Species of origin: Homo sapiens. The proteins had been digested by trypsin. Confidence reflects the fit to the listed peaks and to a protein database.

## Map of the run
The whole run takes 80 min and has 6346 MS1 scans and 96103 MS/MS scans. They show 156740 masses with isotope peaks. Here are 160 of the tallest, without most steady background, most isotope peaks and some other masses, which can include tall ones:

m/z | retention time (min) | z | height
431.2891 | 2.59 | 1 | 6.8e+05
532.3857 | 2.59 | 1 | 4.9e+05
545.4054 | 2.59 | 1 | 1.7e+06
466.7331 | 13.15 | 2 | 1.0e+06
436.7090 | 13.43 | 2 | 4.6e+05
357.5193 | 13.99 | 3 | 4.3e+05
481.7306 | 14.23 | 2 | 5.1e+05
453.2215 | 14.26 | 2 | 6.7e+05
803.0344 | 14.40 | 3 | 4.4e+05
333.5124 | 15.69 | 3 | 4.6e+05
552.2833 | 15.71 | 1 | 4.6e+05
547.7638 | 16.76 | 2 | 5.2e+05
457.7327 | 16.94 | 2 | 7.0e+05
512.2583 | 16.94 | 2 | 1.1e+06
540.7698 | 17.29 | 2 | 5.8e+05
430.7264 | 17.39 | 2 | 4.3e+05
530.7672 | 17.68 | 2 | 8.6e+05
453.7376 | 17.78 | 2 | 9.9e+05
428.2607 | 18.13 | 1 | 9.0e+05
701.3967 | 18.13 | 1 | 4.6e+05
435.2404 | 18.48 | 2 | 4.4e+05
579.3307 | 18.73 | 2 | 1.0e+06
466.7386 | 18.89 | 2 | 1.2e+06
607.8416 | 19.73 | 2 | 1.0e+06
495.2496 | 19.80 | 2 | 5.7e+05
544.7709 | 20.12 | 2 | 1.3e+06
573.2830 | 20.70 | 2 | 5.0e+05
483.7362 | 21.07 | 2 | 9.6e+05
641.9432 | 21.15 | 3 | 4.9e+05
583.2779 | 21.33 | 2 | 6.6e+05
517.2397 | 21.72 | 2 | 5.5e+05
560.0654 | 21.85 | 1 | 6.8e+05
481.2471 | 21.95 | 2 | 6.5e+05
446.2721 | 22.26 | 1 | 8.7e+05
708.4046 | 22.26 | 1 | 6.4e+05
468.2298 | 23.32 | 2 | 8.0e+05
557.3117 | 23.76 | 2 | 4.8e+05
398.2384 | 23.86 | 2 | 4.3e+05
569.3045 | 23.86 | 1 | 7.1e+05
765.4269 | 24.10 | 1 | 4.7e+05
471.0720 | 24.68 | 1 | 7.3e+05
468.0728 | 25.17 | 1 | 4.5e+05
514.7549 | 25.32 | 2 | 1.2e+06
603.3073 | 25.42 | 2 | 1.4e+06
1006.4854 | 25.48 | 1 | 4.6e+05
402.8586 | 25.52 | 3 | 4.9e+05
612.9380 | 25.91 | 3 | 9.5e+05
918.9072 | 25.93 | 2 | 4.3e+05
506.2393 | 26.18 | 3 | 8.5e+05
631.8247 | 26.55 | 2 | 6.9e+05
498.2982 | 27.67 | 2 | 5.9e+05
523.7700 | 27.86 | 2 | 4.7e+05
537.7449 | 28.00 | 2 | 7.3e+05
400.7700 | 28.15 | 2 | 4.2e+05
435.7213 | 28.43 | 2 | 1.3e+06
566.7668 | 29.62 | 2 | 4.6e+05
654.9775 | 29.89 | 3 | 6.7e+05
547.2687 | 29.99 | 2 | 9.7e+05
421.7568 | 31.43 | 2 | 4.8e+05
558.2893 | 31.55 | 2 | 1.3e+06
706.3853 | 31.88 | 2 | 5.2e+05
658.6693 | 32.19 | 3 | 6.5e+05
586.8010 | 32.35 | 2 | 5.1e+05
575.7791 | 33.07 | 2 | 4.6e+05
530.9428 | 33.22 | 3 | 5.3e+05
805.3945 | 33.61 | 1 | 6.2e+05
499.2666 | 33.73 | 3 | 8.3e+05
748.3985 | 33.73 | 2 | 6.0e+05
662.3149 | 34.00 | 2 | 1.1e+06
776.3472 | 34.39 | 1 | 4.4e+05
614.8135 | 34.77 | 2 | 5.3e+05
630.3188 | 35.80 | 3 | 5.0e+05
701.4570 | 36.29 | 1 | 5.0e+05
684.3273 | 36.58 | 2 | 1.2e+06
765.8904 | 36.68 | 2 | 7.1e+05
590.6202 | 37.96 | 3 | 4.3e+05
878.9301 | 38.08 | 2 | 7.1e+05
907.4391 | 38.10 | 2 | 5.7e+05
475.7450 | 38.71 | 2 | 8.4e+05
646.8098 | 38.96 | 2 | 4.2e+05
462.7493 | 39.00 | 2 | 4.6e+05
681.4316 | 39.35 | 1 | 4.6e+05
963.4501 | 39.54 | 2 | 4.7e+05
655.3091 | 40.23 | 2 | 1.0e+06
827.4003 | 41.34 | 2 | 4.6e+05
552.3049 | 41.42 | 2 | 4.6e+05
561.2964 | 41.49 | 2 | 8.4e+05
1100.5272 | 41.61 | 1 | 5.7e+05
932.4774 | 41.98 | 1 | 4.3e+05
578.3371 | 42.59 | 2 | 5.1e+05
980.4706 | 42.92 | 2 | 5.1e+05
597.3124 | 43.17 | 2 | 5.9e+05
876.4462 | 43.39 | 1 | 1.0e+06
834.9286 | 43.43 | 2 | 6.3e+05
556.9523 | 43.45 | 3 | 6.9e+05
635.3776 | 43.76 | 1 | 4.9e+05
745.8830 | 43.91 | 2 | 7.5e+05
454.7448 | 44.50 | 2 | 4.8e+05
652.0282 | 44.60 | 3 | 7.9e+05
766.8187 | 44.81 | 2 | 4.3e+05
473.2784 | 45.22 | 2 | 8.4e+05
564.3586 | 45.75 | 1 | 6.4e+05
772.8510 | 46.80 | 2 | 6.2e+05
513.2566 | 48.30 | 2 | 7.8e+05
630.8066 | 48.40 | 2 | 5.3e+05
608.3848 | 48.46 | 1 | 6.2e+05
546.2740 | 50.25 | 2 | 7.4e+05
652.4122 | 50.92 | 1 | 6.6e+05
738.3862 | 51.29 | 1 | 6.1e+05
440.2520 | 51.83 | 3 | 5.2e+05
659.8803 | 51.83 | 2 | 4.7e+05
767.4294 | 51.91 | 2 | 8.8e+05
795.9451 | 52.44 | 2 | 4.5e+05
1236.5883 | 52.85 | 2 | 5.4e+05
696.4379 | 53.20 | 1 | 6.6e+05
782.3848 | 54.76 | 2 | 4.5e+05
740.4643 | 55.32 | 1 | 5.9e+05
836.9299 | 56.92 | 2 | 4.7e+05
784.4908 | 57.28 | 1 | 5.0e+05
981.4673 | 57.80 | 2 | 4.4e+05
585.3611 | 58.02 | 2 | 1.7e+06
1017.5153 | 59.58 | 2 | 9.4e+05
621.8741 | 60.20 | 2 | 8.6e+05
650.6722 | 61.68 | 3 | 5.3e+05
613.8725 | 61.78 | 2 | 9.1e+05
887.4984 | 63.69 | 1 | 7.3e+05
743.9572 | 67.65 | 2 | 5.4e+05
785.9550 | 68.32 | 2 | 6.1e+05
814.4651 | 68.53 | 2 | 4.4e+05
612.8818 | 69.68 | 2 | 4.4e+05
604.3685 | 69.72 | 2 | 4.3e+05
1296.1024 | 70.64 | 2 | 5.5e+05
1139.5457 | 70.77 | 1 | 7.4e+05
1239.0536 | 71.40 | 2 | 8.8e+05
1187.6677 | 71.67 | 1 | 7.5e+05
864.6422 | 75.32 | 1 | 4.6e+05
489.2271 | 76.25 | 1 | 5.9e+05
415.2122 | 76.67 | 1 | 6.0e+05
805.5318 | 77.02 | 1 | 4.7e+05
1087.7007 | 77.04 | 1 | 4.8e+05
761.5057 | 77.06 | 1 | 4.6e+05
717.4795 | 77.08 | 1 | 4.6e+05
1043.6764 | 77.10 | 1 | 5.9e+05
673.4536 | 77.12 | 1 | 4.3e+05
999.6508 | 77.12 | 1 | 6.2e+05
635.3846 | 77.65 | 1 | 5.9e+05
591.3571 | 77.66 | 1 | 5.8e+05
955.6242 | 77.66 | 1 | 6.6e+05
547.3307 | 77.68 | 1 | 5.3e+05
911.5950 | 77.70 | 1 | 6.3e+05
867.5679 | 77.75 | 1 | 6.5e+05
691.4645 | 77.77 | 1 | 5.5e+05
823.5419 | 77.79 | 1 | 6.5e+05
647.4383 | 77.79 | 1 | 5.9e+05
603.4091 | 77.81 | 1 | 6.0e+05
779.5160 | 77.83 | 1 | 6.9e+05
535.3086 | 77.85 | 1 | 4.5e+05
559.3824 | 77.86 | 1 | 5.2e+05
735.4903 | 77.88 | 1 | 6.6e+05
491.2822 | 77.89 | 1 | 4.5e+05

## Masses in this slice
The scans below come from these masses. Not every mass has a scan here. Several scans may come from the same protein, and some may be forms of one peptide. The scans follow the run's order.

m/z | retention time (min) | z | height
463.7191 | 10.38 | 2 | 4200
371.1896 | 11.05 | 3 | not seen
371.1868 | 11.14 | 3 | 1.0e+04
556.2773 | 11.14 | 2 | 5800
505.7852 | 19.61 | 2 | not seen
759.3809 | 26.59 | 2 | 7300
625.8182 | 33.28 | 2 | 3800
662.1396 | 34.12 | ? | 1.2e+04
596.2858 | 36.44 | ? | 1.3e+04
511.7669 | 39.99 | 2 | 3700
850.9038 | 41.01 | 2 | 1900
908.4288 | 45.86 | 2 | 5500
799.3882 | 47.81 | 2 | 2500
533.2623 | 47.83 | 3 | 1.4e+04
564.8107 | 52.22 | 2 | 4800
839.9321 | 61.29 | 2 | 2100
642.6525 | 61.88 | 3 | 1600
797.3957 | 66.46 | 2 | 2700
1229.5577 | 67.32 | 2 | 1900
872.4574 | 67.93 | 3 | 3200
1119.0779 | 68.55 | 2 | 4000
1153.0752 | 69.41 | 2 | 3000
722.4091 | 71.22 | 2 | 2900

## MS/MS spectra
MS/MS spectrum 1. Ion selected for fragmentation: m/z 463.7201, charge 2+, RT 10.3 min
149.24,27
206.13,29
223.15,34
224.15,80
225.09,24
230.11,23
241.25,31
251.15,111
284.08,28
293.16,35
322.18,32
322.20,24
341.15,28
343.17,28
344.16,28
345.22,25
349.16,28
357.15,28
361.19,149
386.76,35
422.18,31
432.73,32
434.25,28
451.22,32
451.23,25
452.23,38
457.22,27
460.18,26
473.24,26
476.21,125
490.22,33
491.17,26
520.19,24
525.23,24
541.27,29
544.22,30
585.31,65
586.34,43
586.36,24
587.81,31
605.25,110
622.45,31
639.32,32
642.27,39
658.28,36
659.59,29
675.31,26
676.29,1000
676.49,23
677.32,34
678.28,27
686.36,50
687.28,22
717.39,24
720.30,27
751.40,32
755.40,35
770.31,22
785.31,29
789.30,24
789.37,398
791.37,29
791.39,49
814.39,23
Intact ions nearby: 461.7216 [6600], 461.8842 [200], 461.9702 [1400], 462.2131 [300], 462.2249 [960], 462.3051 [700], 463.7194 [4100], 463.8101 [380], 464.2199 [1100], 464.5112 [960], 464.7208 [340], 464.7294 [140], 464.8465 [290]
Marked peaks: a2 at 223.15, b2 at 251.15, y3-18 at 343.17, y3-17 at 344.16, y3 at 361.19, b4 at 451.23, y4 at 476.21, y5 at 605.25, y6-18 at 658.28, y6 at 676.29, y7 at 789.37
Best candidate: HIAEDADR 0.99

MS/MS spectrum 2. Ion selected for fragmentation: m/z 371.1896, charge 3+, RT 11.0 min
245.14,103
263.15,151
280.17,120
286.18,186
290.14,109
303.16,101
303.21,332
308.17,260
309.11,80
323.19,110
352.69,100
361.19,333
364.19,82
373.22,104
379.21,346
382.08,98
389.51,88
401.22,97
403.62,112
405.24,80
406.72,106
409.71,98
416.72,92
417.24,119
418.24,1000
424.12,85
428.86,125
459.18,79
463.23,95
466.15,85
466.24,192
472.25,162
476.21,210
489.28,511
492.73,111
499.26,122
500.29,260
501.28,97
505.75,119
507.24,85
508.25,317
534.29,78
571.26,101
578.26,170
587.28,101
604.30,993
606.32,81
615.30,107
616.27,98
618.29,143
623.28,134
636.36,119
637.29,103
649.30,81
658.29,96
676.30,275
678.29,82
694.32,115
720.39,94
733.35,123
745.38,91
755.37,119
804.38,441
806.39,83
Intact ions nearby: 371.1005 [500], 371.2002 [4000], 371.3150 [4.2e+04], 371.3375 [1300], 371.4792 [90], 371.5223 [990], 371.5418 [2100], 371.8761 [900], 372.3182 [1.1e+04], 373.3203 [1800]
Marked peaks: y4(2+) at 245.14, a2 at 280.17, y2-17 at 286.18, y2 at 303.21, b2 at 308.17, b3 at 379.21, y3-17 at 401.22, y3 at 418.24, y4-17 at 472.25, y4 at 489.28, b4 at 508.25, y5-17 at 587.28, y5 at 604.30, b5 at 623.28, b6-18 at 676.30, b6 at 694.32, y6 at 733.35, y7 at 804.38
Best candidate: (cam)-HIAEDADRK 0.40 / H(cam)IAEDADRK 0.25
These differ only in where the modification sits.

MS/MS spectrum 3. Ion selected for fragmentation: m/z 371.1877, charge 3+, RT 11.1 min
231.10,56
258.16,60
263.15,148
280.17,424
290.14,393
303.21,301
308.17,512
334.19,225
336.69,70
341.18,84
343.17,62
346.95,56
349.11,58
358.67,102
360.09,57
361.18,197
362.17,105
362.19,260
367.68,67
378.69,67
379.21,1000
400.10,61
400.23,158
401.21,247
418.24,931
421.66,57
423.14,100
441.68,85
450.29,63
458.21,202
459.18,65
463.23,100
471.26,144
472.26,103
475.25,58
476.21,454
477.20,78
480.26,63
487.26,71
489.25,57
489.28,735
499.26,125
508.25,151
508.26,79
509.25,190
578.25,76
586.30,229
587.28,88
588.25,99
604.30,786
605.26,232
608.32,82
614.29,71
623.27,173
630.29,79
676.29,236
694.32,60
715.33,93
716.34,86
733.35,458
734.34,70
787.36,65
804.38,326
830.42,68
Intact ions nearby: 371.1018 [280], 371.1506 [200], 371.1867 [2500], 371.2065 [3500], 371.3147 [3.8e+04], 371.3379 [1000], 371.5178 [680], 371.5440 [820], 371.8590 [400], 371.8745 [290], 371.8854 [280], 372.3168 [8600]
Marked peaks: a2 at 280.17, y2 at 303.21, b2 at 308.17, internal-ADR at 343.17, y6-17(2+) at 358.67, b3 at 379.21, y3-18 at 400.23, y3-17 at 401.21, y3 at 418.24, y4-18 at 471.26, y4 at 489.28, b4 at 508.25, y5-18 at 586.30, y5-17 at 587.28, y5 at 604.30, b5-18 at 605.26, b5 at 623.27, b6-18 at 676.29, b6 at 694.32, y6-18 at 715.33, y6 at 733.35, y7-17 at 787.36, y7 at 804.38
Best candidate: (cam)-HIAEDADRK 0.50 / H(cam)IAEDADRK 0.20
These differ only in where the modification sits.

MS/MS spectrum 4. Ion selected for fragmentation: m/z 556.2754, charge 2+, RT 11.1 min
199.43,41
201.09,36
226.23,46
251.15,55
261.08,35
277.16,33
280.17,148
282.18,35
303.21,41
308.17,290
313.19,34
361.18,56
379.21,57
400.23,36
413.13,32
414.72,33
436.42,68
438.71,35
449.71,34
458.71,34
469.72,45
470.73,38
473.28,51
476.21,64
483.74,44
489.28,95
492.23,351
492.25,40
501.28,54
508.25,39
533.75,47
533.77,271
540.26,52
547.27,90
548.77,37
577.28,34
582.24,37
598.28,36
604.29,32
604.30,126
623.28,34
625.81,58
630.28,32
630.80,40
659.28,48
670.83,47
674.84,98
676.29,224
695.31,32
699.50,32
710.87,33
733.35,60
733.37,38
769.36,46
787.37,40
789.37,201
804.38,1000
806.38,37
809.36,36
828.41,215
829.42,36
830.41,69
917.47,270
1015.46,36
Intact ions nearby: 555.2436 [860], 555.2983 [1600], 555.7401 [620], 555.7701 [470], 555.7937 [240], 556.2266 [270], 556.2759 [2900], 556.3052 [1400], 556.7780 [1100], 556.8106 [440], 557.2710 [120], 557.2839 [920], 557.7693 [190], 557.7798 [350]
Marked peaks: internal-AE at 201.09, a2 at 280.17, y2 at 303.21, b2 at 308.17, b3 at 379.21, y3-18 at 400.23, y4 at 489.28, b4 at 508.25, prec-18(2+) at 547.27, y5 at 604.30, b5 at 623.28, y6 at 733.35, y7-17 at 787.37, y7 at 804.38, y8 at 917.47
Best candidate: (cam)-HIAEDADRK 0.45 / H(cam)IAEDADRK 0.45
These differ only in where the modification sits.

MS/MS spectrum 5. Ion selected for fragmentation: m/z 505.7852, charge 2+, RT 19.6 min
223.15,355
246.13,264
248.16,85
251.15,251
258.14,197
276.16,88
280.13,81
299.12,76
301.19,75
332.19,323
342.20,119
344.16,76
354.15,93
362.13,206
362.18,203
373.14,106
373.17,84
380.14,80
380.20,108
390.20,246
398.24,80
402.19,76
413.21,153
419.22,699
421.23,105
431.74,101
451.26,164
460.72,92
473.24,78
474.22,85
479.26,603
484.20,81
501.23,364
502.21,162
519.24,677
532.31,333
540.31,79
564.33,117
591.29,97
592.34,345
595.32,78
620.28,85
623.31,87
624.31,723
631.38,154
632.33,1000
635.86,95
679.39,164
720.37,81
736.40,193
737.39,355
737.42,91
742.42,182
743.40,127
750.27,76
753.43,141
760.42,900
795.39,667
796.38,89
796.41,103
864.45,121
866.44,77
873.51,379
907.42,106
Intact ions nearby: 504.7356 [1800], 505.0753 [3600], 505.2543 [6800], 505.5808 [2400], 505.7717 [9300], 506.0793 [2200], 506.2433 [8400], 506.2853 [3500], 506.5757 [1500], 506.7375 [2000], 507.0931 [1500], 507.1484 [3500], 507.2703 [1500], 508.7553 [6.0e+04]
Marked peaks: a2 at 223.15, b2 at 251.15, y2-17 at 258.14, y3 at 332.19, internal-LEV at 342.20, b3-18 at 362.18, b3 at 380.20, y4-17 at 402.19, y4 at 419.22, b4 at 479.26, y5 at 532.31, b5 at 592.34, y6 at 631.38, b6 at 679.39, b7 at 736.40, y7-18 at 742.42, y7-17 at 743.40, y7 at 760.42, b8 at 864.45, y8 at 873.51
Best candidate: HLEVISGQK 0.99

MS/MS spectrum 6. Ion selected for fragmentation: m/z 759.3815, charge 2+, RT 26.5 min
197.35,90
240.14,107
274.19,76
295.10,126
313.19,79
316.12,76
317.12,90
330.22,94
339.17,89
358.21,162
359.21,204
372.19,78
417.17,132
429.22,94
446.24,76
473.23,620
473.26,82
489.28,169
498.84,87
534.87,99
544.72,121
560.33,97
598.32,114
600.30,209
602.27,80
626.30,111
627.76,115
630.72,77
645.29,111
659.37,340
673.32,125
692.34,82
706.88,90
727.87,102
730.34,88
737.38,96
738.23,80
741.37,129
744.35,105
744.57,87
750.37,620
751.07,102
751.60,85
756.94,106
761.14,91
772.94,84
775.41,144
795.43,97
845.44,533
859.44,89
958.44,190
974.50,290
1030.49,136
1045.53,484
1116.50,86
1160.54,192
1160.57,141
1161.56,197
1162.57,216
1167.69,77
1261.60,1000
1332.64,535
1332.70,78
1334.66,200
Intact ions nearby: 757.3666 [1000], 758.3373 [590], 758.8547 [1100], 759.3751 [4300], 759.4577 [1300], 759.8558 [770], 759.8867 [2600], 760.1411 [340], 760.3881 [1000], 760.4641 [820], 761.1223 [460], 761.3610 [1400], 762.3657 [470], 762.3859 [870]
Marked peaks: b2-17 at 240.14, internal-DAE at 316.12, a3 at 330.22, b3 at 358.21, b4 at 473.23, y4 at 489.28, y6 at 659.37, b6 at 673.32, b7 at 744.35, prec-18(2+) at 750.37, y8 at 845.44, b9 at 958.44, y9 at 974.50, y10 at 1045.53, b11 at 1116.50, y11 at 1160.54, y12 at 1261.60, y13 at 1332.64
Best candidate: (cam)-KATDAEADVASLNR 0.80 / K(cam)ATDAEADVASLNR 0.05
These differ only in where the modification sits.

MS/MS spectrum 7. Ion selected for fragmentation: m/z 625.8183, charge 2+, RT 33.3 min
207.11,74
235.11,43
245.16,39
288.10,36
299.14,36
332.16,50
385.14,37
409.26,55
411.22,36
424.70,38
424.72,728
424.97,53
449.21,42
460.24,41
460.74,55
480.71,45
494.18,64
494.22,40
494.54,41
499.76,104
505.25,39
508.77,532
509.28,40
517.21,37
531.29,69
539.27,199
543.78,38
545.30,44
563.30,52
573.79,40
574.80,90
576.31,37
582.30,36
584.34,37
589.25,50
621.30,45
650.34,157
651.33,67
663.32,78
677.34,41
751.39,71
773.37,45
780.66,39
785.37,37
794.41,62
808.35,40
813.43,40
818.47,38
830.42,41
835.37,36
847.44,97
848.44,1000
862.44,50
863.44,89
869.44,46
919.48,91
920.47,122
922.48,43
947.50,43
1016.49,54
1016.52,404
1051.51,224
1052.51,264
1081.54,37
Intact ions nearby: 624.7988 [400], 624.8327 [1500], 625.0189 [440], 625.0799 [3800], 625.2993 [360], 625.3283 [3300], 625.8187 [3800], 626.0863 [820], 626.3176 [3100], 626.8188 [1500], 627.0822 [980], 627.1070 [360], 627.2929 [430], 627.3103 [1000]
Marked peaks: a2 at 207.11, b2 at 235.11, b3 at 332.16, y8(2+) at 424.72, y9(2+) at 460.24, y10-18(2+) at 499.76, y10(2+) at 508.77, y5-18 at 545.30, y5 at 563.30, y11-17(2+) at 573.79, y11(2+) at 582.30, internal-PTSSSE at 589.25, y6 at 650.34, y7 at 751.39, y8-18 at 830.42, y8 at 848.44, y9 at 919.48, y10 at 1016.52
Best candidate: SFPAPTSSSELK 0.99

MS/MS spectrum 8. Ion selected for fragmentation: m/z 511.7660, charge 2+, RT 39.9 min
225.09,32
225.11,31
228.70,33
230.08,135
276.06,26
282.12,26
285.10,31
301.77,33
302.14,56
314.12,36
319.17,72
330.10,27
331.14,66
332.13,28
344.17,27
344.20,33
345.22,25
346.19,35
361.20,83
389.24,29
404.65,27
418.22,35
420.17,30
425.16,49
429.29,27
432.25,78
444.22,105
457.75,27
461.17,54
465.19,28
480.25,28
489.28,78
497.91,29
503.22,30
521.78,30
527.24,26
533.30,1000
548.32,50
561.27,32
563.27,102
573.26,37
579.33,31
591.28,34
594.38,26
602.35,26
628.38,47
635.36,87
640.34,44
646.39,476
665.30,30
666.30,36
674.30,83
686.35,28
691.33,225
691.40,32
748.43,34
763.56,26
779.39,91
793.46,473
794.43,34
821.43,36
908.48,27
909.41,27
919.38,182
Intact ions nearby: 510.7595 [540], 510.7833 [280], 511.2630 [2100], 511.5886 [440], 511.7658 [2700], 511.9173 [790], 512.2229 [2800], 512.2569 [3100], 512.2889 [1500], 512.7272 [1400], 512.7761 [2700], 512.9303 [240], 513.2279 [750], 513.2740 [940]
Marked peaks: b2 at 230.08, y3-17 at 302.14, y3 at 319.17, y4 at 432.25, y5 at 533.30, b5-18 at 573.26, b5 at 591.28, y6-18 at 628.38, y6 at 646.39, b6-18 at 686.35, y7 at 793.46, y8 at 908.48
Best candidate: (cam)-GDFITIGSR 0.85

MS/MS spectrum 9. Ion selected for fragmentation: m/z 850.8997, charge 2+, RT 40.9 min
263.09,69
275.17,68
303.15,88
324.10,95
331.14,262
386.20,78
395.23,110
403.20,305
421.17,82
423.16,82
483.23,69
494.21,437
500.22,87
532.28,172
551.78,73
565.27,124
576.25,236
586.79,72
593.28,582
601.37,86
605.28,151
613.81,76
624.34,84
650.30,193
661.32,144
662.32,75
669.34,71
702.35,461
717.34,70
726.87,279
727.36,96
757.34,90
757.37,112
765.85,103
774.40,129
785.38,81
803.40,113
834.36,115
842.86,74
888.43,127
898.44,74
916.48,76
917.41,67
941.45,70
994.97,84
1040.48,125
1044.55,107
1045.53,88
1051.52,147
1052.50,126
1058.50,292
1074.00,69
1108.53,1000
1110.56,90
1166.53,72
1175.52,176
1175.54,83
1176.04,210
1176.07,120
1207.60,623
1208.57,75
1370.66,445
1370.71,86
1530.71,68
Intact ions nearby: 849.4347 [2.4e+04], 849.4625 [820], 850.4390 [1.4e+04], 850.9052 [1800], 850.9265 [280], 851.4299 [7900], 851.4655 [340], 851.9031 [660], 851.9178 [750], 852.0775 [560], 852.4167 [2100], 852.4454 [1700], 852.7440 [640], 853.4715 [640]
Marked peaks: y2 at 275.17, a2 at 303.15, b2 at 331.14, y3-18 at 386.20, b3 at 494.21, y4 at 532.28, b4 at 593.28, b5 at 650.30, y5 at 661.32, y12-17(2+) at 757.34, y6-17 at 757.37, y12(2+) at 765.85, y6 at 774.40, y7 at 888.43, b8 at 1040.48, y8 at 1051.52, y9 at 1108.53, y10 at 1207.60, y11 at 1370.66, y12 at 1530.71
Best candidate: (cam)-LC(cam)YVGYNIEQEQK 0.90

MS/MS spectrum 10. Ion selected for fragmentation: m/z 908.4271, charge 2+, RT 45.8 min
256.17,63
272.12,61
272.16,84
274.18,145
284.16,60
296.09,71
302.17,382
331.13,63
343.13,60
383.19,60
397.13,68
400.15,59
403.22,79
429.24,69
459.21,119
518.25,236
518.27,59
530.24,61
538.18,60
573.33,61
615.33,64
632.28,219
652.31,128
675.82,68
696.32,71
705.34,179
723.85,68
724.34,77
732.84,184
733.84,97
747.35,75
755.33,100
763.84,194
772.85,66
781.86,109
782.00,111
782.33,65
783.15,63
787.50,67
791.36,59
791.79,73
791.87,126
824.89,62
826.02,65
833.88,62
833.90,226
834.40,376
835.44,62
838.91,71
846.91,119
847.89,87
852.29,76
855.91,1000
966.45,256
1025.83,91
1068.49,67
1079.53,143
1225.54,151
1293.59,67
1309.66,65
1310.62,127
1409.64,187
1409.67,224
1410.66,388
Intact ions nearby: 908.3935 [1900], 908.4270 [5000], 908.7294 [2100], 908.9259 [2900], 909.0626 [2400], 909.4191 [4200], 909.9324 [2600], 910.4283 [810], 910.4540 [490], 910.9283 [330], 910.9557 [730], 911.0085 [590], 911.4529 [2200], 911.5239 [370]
Marked peaks: b3 at 272.16, y3-18 at 302.17, b5 at 530.24, y13-18(2+) at 763.84, y13(2+) at 772.85, b9 at 966.45, b10 at 1079.53
Best candidate: AISEELDHALND(cam)MTSI 0.20 / AISEELDHALNDM(cam)TSI 0.20
These differ only in where the modification sits.

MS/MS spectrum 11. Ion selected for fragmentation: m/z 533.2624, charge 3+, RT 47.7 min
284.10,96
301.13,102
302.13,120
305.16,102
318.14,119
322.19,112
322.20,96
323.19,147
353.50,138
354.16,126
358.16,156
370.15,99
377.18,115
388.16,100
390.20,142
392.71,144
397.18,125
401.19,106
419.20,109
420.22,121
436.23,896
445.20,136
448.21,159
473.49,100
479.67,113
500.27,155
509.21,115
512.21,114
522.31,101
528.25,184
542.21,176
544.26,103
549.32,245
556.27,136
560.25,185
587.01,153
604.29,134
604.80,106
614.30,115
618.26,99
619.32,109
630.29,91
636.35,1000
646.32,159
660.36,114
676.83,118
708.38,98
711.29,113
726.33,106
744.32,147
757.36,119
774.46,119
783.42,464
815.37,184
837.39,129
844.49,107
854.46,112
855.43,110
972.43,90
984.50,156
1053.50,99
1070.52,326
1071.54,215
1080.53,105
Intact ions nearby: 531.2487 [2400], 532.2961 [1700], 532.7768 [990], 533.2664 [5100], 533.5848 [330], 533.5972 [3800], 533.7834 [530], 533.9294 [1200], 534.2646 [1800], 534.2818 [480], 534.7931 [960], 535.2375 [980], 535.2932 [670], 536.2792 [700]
Marked peaks: internal-YH at 301.13, y2-17 at 305.16, y2 at 322.19, internal-YHS-18 at 370.15, internal-YHS at 388.16, y3-17 at 419.20, y3 at 436.23, b4 at 528.25, y4 at 549.32, y10(2+) at 604.29, y5-17 at 619.32, b11-17(2+) at 630.29, y5 at 636.35, y11-18(2+) at 676.83, b6-18 at 726.33, b6 at 744.32, y6 at 783.42, b7 at 815.37, y7 at 854.46, y9-17 at 1053.50, y9 at 1070.52
Best candidate: NLYHSEAFSINFR 0.99

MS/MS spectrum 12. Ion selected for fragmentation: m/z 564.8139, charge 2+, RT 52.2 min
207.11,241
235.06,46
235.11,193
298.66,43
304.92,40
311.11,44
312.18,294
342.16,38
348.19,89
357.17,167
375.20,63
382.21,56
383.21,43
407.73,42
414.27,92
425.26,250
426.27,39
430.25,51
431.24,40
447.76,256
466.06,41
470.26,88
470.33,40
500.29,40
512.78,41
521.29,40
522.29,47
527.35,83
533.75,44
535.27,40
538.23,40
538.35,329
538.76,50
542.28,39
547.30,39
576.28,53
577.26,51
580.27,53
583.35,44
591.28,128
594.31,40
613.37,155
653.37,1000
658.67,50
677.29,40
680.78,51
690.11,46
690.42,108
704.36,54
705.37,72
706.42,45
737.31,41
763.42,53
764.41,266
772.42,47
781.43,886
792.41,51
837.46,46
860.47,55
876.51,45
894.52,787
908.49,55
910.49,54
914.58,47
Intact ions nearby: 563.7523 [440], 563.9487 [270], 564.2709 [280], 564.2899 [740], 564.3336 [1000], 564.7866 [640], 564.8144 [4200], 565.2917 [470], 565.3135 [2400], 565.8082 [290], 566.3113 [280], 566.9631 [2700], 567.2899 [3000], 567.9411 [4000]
Marked peaks: a2 at 207.11, b2 at 235.11, y2 at 312.18, b3 at 348.19, internal-LQD at 357.17, y6-18(2+) at 382.21, y3 at 425.26, y7(2+) at 447.76, internal-LQDL at 470.26, y8-17(2+) at 512.78, y8(2+) at 521.29, y4 at 538.35, b5 at 591.28, y5 at 653.37, b6 at 704.36, y6-18 at 763.42, y6-17 at 764.41, y6 at 781.43, y7-18 at 876.51, y7 at 894.52
Best candidate: SFLQDLIHR 0.99

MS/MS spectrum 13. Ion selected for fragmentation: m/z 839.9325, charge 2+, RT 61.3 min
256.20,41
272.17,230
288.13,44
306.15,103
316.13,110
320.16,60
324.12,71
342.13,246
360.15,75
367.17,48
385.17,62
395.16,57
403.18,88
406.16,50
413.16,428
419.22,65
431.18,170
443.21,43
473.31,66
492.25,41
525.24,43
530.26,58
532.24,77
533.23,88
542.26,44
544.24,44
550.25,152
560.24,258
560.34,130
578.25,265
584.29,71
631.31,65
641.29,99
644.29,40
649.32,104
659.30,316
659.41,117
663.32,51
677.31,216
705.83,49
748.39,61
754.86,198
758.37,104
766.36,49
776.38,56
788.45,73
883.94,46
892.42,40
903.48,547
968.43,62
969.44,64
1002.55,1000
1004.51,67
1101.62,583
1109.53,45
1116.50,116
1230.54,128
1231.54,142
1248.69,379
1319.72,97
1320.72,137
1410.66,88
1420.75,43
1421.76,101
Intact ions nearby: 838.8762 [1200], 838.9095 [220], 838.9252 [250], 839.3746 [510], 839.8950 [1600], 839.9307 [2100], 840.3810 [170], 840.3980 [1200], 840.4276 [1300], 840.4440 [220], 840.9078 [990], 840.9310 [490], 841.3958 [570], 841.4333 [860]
Marked peaks: internal-TAF at 320.16, b3-18 at 342.13, a4 at 403.18, b4-18 at 413.16, b4 at 431.18, internal-VVDE at 443.21, y4 at 473.31, a5 at 550.25, b5-18 at 560.24, y5 at 560.34, b5 at 578.25, a6 at 649.32, b6-18 at 659.30, y6 at 659.41, b6 at 677.31, a7 at 748.39, b7-18 at 758.37, b7 at 776.38, y7 at 788.45, y8 at 903.48, y9 at 1002.55, y10 at 1101.62, y11 at 1248.69, y12 at 1319.72, y12 iso1 at 1320.72
Best candidate: EETAFVVDEVSNIVK 0.99

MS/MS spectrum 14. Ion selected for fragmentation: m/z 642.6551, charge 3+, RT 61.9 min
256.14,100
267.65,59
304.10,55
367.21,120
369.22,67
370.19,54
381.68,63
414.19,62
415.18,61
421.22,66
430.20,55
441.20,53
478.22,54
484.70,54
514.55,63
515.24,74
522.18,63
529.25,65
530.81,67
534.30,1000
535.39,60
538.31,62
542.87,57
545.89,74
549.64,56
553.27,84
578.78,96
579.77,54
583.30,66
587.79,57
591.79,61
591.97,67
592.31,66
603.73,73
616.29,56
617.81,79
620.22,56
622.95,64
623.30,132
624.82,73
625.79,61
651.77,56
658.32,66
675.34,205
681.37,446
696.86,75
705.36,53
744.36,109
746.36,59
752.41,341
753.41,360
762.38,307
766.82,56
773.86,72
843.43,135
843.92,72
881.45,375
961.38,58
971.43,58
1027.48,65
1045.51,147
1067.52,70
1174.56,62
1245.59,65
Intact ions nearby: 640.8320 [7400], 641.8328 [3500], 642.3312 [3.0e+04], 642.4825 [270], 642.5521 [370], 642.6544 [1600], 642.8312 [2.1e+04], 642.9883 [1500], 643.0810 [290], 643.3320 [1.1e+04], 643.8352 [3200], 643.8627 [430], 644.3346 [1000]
Marked peaks: y4(2+) at 267.65, b7-18(2+) at 421.22, b3-18 at 430.20, y4 at 534.30, b9-18(2+) at 578.78, b9(2+) at 587.79, y10-17(2+) at 617.81, b10(2+) at 623.30, b5-17 at 658.32, b5 at 675.34, y5 at 681.37, b6-18 at 744.36, y6 at 752.41, b6 at 762.38, y7 at 881.45, b8-18 at 1027.48, b8 at 1045.51, y8 at 1067.52, b9 at 1174.56, b10 at 1245.59
Best candidate: KFD(cam)LNSPWEAFPVYR 0.25 / (cam)-KFDLNSPWEAFPVYR 0.15 / K(cam)FDLNSPWEAFPVYR 0.10
These differ only in where the modification sits.

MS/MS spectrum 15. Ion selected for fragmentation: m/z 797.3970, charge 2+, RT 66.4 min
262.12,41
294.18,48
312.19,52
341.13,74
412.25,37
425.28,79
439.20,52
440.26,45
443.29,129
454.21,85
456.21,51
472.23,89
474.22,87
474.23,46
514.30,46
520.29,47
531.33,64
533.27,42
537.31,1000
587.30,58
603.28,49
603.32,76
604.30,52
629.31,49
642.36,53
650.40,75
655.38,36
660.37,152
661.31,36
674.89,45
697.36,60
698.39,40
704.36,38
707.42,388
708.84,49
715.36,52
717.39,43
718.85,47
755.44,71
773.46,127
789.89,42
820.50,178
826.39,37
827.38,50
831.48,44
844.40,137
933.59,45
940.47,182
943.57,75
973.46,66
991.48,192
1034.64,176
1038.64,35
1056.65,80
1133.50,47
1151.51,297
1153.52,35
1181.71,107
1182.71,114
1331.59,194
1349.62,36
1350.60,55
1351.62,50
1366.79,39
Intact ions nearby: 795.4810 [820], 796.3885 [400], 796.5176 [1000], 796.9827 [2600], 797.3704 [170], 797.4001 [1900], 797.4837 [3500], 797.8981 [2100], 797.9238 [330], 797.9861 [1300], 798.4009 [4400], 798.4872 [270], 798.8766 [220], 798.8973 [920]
Marked peaks: internal-PTI-18 at 294.18, internal-PTI at 312.19, y4-18 at 425.28, y4 at 443.29, b5-18 at 456.21, b5 at 474.22, b6 at 587.30, y5 at 603.32, b7-18 at 697.36, b7 at 715.36, b8-18 at 826.39, b8-17 at 827.38, b8 at 844.40, b9-18 at 973.46, b9 at 991.48, b10-18 at 1133.50, b10 at 1151.51, b12-18 at 1331.59, b12 at 1349.62
Best candidate: IGSSELQEFC(cam)PTIL 0.99

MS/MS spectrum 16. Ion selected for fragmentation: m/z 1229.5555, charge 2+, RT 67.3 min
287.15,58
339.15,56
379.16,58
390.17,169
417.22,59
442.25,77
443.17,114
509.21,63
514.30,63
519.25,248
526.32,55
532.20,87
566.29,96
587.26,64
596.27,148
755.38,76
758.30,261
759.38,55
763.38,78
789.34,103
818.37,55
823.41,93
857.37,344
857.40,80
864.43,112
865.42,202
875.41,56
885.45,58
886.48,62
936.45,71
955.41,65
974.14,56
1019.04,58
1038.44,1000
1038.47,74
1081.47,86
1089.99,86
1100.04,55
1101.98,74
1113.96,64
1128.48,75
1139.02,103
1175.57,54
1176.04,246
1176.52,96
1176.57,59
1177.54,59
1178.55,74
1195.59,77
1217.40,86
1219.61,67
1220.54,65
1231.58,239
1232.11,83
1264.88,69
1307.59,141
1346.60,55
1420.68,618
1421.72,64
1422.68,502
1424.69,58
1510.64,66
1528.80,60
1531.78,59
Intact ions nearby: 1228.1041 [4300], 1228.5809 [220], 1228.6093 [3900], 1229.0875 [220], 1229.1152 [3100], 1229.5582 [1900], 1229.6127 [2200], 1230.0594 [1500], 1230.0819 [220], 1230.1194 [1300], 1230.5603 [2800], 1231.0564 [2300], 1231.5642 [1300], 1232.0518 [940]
Marked peaks: b4 at 519.25, y4 at 596.27, internal-PETDWE at 758.30, b6 at 763.38, b7 at 864.43, y8 at 1038.44, b10 at 1178.55, prec-18(2+) at 1220.54, b11 at 1307.59, b12 at 1420.68
Best candidate: VQQYPFTADQEIPETDWEVY 0.90

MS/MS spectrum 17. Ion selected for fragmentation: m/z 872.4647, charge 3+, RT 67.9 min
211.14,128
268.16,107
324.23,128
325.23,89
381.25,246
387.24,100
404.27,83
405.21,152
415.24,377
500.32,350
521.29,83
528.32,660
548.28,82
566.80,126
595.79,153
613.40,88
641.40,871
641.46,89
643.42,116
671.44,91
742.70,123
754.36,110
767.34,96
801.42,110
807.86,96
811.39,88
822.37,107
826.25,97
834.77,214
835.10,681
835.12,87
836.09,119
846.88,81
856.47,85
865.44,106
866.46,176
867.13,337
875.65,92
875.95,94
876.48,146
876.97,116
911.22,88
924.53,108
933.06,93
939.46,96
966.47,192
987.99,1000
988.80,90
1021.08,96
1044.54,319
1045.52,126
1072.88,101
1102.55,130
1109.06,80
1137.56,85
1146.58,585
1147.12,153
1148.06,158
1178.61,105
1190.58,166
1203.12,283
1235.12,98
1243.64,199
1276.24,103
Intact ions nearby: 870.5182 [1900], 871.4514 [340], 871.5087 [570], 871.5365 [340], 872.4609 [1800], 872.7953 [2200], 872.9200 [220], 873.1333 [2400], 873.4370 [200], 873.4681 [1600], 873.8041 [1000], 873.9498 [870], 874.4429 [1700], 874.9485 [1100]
Marked peaks: b2 at 211.14, internal-PIG at 268.16, b3 at 324.23, b4 at 381.25, y4 at 405.21, a5 at 500.32, b5 at 528.32, y11(2+) at 595.79, a6 at 613.40, b6 at 641.40, y24(3+) at 834.77, y8 at 865.44, prec-18(3+) at 866.46, y18(2+) at 939.46, y9 at 966.47, y19(2+) at 987.99, y20(2+) at 1044.54, y21-18(2+) at 1109.06, y22-18(2+) at 1137.56, y22(2+) at 1146.58, y11 at 1190.58, y23(2+) at 1203.12, b24(2+) at 1235.12
Best candidate: IPIGFIPLGETSSLSHTLFAESGNK 0.90

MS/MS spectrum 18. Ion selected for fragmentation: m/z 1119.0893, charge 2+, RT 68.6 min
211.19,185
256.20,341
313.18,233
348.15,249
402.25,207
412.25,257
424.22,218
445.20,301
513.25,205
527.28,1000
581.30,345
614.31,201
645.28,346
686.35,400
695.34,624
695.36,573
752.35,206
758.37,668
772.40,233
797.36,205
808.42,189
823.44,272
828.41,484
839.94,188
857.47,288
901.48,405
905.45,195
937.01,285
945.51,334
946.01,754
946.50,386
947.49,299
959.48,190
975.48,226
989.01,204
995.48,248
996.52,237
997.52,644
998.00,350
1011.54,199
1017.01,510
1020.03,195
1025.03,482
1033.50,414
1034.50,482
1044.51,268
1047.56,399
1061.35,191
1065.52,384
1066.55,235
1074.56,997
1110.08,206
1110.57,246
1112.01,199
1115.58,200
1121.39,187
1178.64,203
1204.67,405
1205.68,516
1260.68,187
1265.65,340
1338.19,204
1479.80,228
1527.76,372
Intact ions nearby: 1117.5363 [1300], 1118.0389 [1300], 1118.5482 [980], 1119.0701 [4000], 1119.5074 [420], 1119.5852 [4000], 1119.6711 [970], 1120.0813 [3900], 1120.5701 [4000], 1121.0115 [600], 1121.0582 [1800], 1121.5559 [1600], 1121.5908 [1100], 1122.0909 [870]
Marked peaks: internal-GVGV at 313.18, b3 at 348.15, b4 at 445.20, b6 at 645.28, internal-PEALFQ at 686.35, b7 at 758.37, y9 at 857.47, b8 at 905.45, y18-17(2+) at 937.01, y18(2+) at 945.51, b18(2+) at 996.52, b19(2+) at 1025.03, b9 at 1033.50, b9 iso1 at 1034.50, b20(2+) at 1074.56, prec-18(2+) at 1110.08, prec-17(2+) at 1110.57, y12 at 1204.67, y12 iso1 at 1205.68, y14 at 1479.80
Best candidate: FEAPEALFQPHLINVEGVGVA 0.99

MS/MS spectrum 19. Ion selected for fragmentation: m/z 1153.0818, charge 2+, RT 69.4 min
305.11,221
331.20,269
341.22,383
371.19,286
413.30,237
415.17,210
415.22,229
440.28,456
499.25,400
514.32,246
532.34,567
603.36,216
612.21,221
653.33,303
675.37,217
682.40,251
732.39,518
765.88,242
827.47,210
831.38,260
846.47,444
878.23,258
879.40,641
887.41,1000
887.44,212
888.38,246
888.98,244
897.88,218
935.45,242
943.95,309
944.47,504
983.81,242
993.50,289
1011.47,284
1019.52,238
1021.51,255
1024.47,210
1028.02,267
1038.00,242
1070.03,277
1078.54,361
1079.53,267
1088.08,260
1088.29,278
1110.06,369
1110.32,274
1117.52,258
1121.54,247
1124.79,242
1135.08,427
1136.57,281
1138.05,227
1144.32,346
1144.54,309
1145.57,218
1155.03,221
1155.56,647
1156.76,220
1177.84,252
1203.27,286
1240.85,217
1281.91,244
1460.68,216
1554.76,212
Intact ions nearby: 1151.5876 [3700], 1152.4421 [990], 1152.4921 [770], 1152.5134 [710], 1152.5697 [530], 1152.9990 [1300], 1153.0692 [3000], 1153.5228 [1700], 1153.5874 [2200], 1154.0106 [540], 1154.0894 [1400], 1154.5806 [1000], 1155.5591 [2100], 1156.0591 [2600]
Marked peaks: b4 at 341.22, b5 at 440.28, y5-18 at 514.32, y5 at 532.34, b6 at 603.36, b7 at 732.39, b8-18 at 827.47, b11 at 1145.57, y13 at 1460.68
Best candidate: GLGLVYELGNEQDQQELVSTL 0.90

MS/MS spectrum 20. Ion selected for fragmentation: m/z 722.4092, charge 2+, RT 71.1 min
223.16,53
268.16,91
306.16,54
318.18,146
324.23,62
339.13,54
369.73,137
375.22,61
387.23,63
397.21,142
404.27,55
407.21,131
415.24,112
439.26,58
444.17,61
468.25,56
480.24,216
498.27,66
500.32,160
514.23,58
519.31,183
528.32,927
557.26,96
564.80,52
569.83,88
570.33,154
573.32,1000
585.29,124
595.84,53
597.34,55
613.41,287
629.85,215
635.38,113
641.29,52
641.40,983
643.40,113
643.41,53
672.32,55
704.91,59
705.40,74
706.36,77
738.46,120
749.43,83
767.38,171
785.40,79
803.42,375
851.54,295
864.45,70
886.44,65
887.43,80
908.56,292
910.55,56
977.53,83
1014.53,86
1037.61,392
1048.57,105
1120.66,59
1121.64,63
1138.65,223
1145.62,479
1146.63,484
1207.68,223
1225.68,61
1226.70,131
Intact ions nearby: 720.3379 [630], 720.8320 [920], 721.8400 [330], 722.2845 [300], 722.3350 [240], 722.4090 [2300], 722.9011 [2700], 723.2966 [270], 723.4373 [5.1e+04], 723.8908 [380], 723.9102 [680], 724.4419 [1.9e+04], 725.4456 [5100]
Relative to scan 17, the neutral mass is about 1171.57 Da lighter. Shared peaks include scan 17's b3, b5 and b6.
Marked peaks: internal-PIG at 268.16, y3 at 306.16, b3 at 324.23, internal-PLGE at 397.21, y4 at 407.21, internal-PIGF at 415.24, a5 at 500.32, b5 at 528.32, internal-PLGETS at 585.29, a6 at 613.41, b6 at 641.40, y7 at 706.36, b7 at 738.46, y8-18 at 785.40, y8 at 803.42, b8 at 851.54, b9 at 908.56, b10 at 1037.61, b11-18 at 1120.66, b11 at 1138.65, b12-18 at 1207.68, b12 at 1225.68
Best candidate: IPIGFIPLGETSSL 0.99

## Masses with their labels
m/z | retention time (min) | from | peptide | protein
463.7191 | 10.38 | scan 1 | HIAEDADR | TPM1
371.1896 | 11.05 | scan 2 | (cam)-HIAEDADRK (only a guess) | TPM1, if the peptide is right
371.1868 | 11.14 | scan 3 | (cam)-HIAEDADRK (uncertain) | TPM1, if the peptide is right
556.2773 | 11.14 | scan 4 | (cam)-HIAEDADRK (site uncertain) | TPM1
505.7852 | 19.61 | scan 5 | HLEVISGQK | CIP2A
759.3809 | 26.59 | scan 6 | (cam)-KATDAEADVASLNR (site uncertain) | TPM1 (or a close relative)
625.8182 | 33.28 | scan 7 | SFPAPTSSSELK | DYM
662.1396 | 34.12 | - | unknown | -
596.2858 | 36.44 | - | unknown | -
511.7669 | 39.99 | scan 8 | (cam)-GDFITIGSR | AGK
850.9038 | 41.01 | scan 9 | (cam)-LC(cam)YVGYNIEQEQK | ACTR2
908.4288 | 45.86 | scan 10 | AISEELDHALND(cam)MTSI (only a guess) | TPM1 (or a close relative), if the peptide is right
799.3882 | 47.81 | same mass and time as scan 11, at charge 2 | NLYHSEAFSINFR | SERPINA1 of Bos taurus, a contaminant
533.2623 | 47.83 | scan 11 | NLYHSEAFSINFR | SERPINA1 of Bos taurus, a contaminant
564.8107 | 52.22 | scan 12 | SFLQDLIHR | SLC39A14
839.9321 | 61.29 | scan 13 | EETAFVVDEVSNIVK | DYNLT1
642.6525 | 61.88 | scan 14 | KFD(cam)LNSPWEAFPVYR (only a guess) | NDUFS3, if the peptide is right
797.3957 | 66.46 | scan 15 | IGSSELQEFC(cam)PTIL | SLC39A14
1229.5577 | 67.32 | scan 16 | VQQYPFTADQEIPETDWEVY | RFC3
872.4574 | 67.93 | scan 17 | IPIGFIPLGETSSLSHTLFAESGNK | AGK
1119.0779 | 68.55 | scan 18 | FEAPEALFQPHLINVEGVGVA | ACTR2
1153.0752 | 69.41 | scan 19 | GLGLVYELGNEQDQQELVSTL | ECPAS
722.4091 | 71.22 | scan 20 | IPIGFIPLGETSSL | AGK

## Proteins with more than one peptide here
- Scans 1, 4 and 6: 3 peptides of Tropomyosin alpha-1 chain (TPM1, P09493). These scans cover residues 77-90 and 153-161 of its 284 residues. 1 of the peptides could also come from a close relative. Scans 2, 3 and 10 may belong here too.
- Scans 8, 17 and 20: 3 peptides of Acylglycerol kinase, mitochondrial (AGK, Q53H12). These scans cover residues 147-171 and 343-351 of its 422 residues.
- Scans 9 and 18: 2 peptides of Actin-related protein 2 (ACTR2, P61160). These scans cover residues 220-232 and 259-279 of its 394 residues.
- Scans 12 and 15: 2 peptides of Metal cation symporter ZIP14 (SLC39A14, Q15043). These scans cover residues 42-50 and 109-122 of its 492 residues.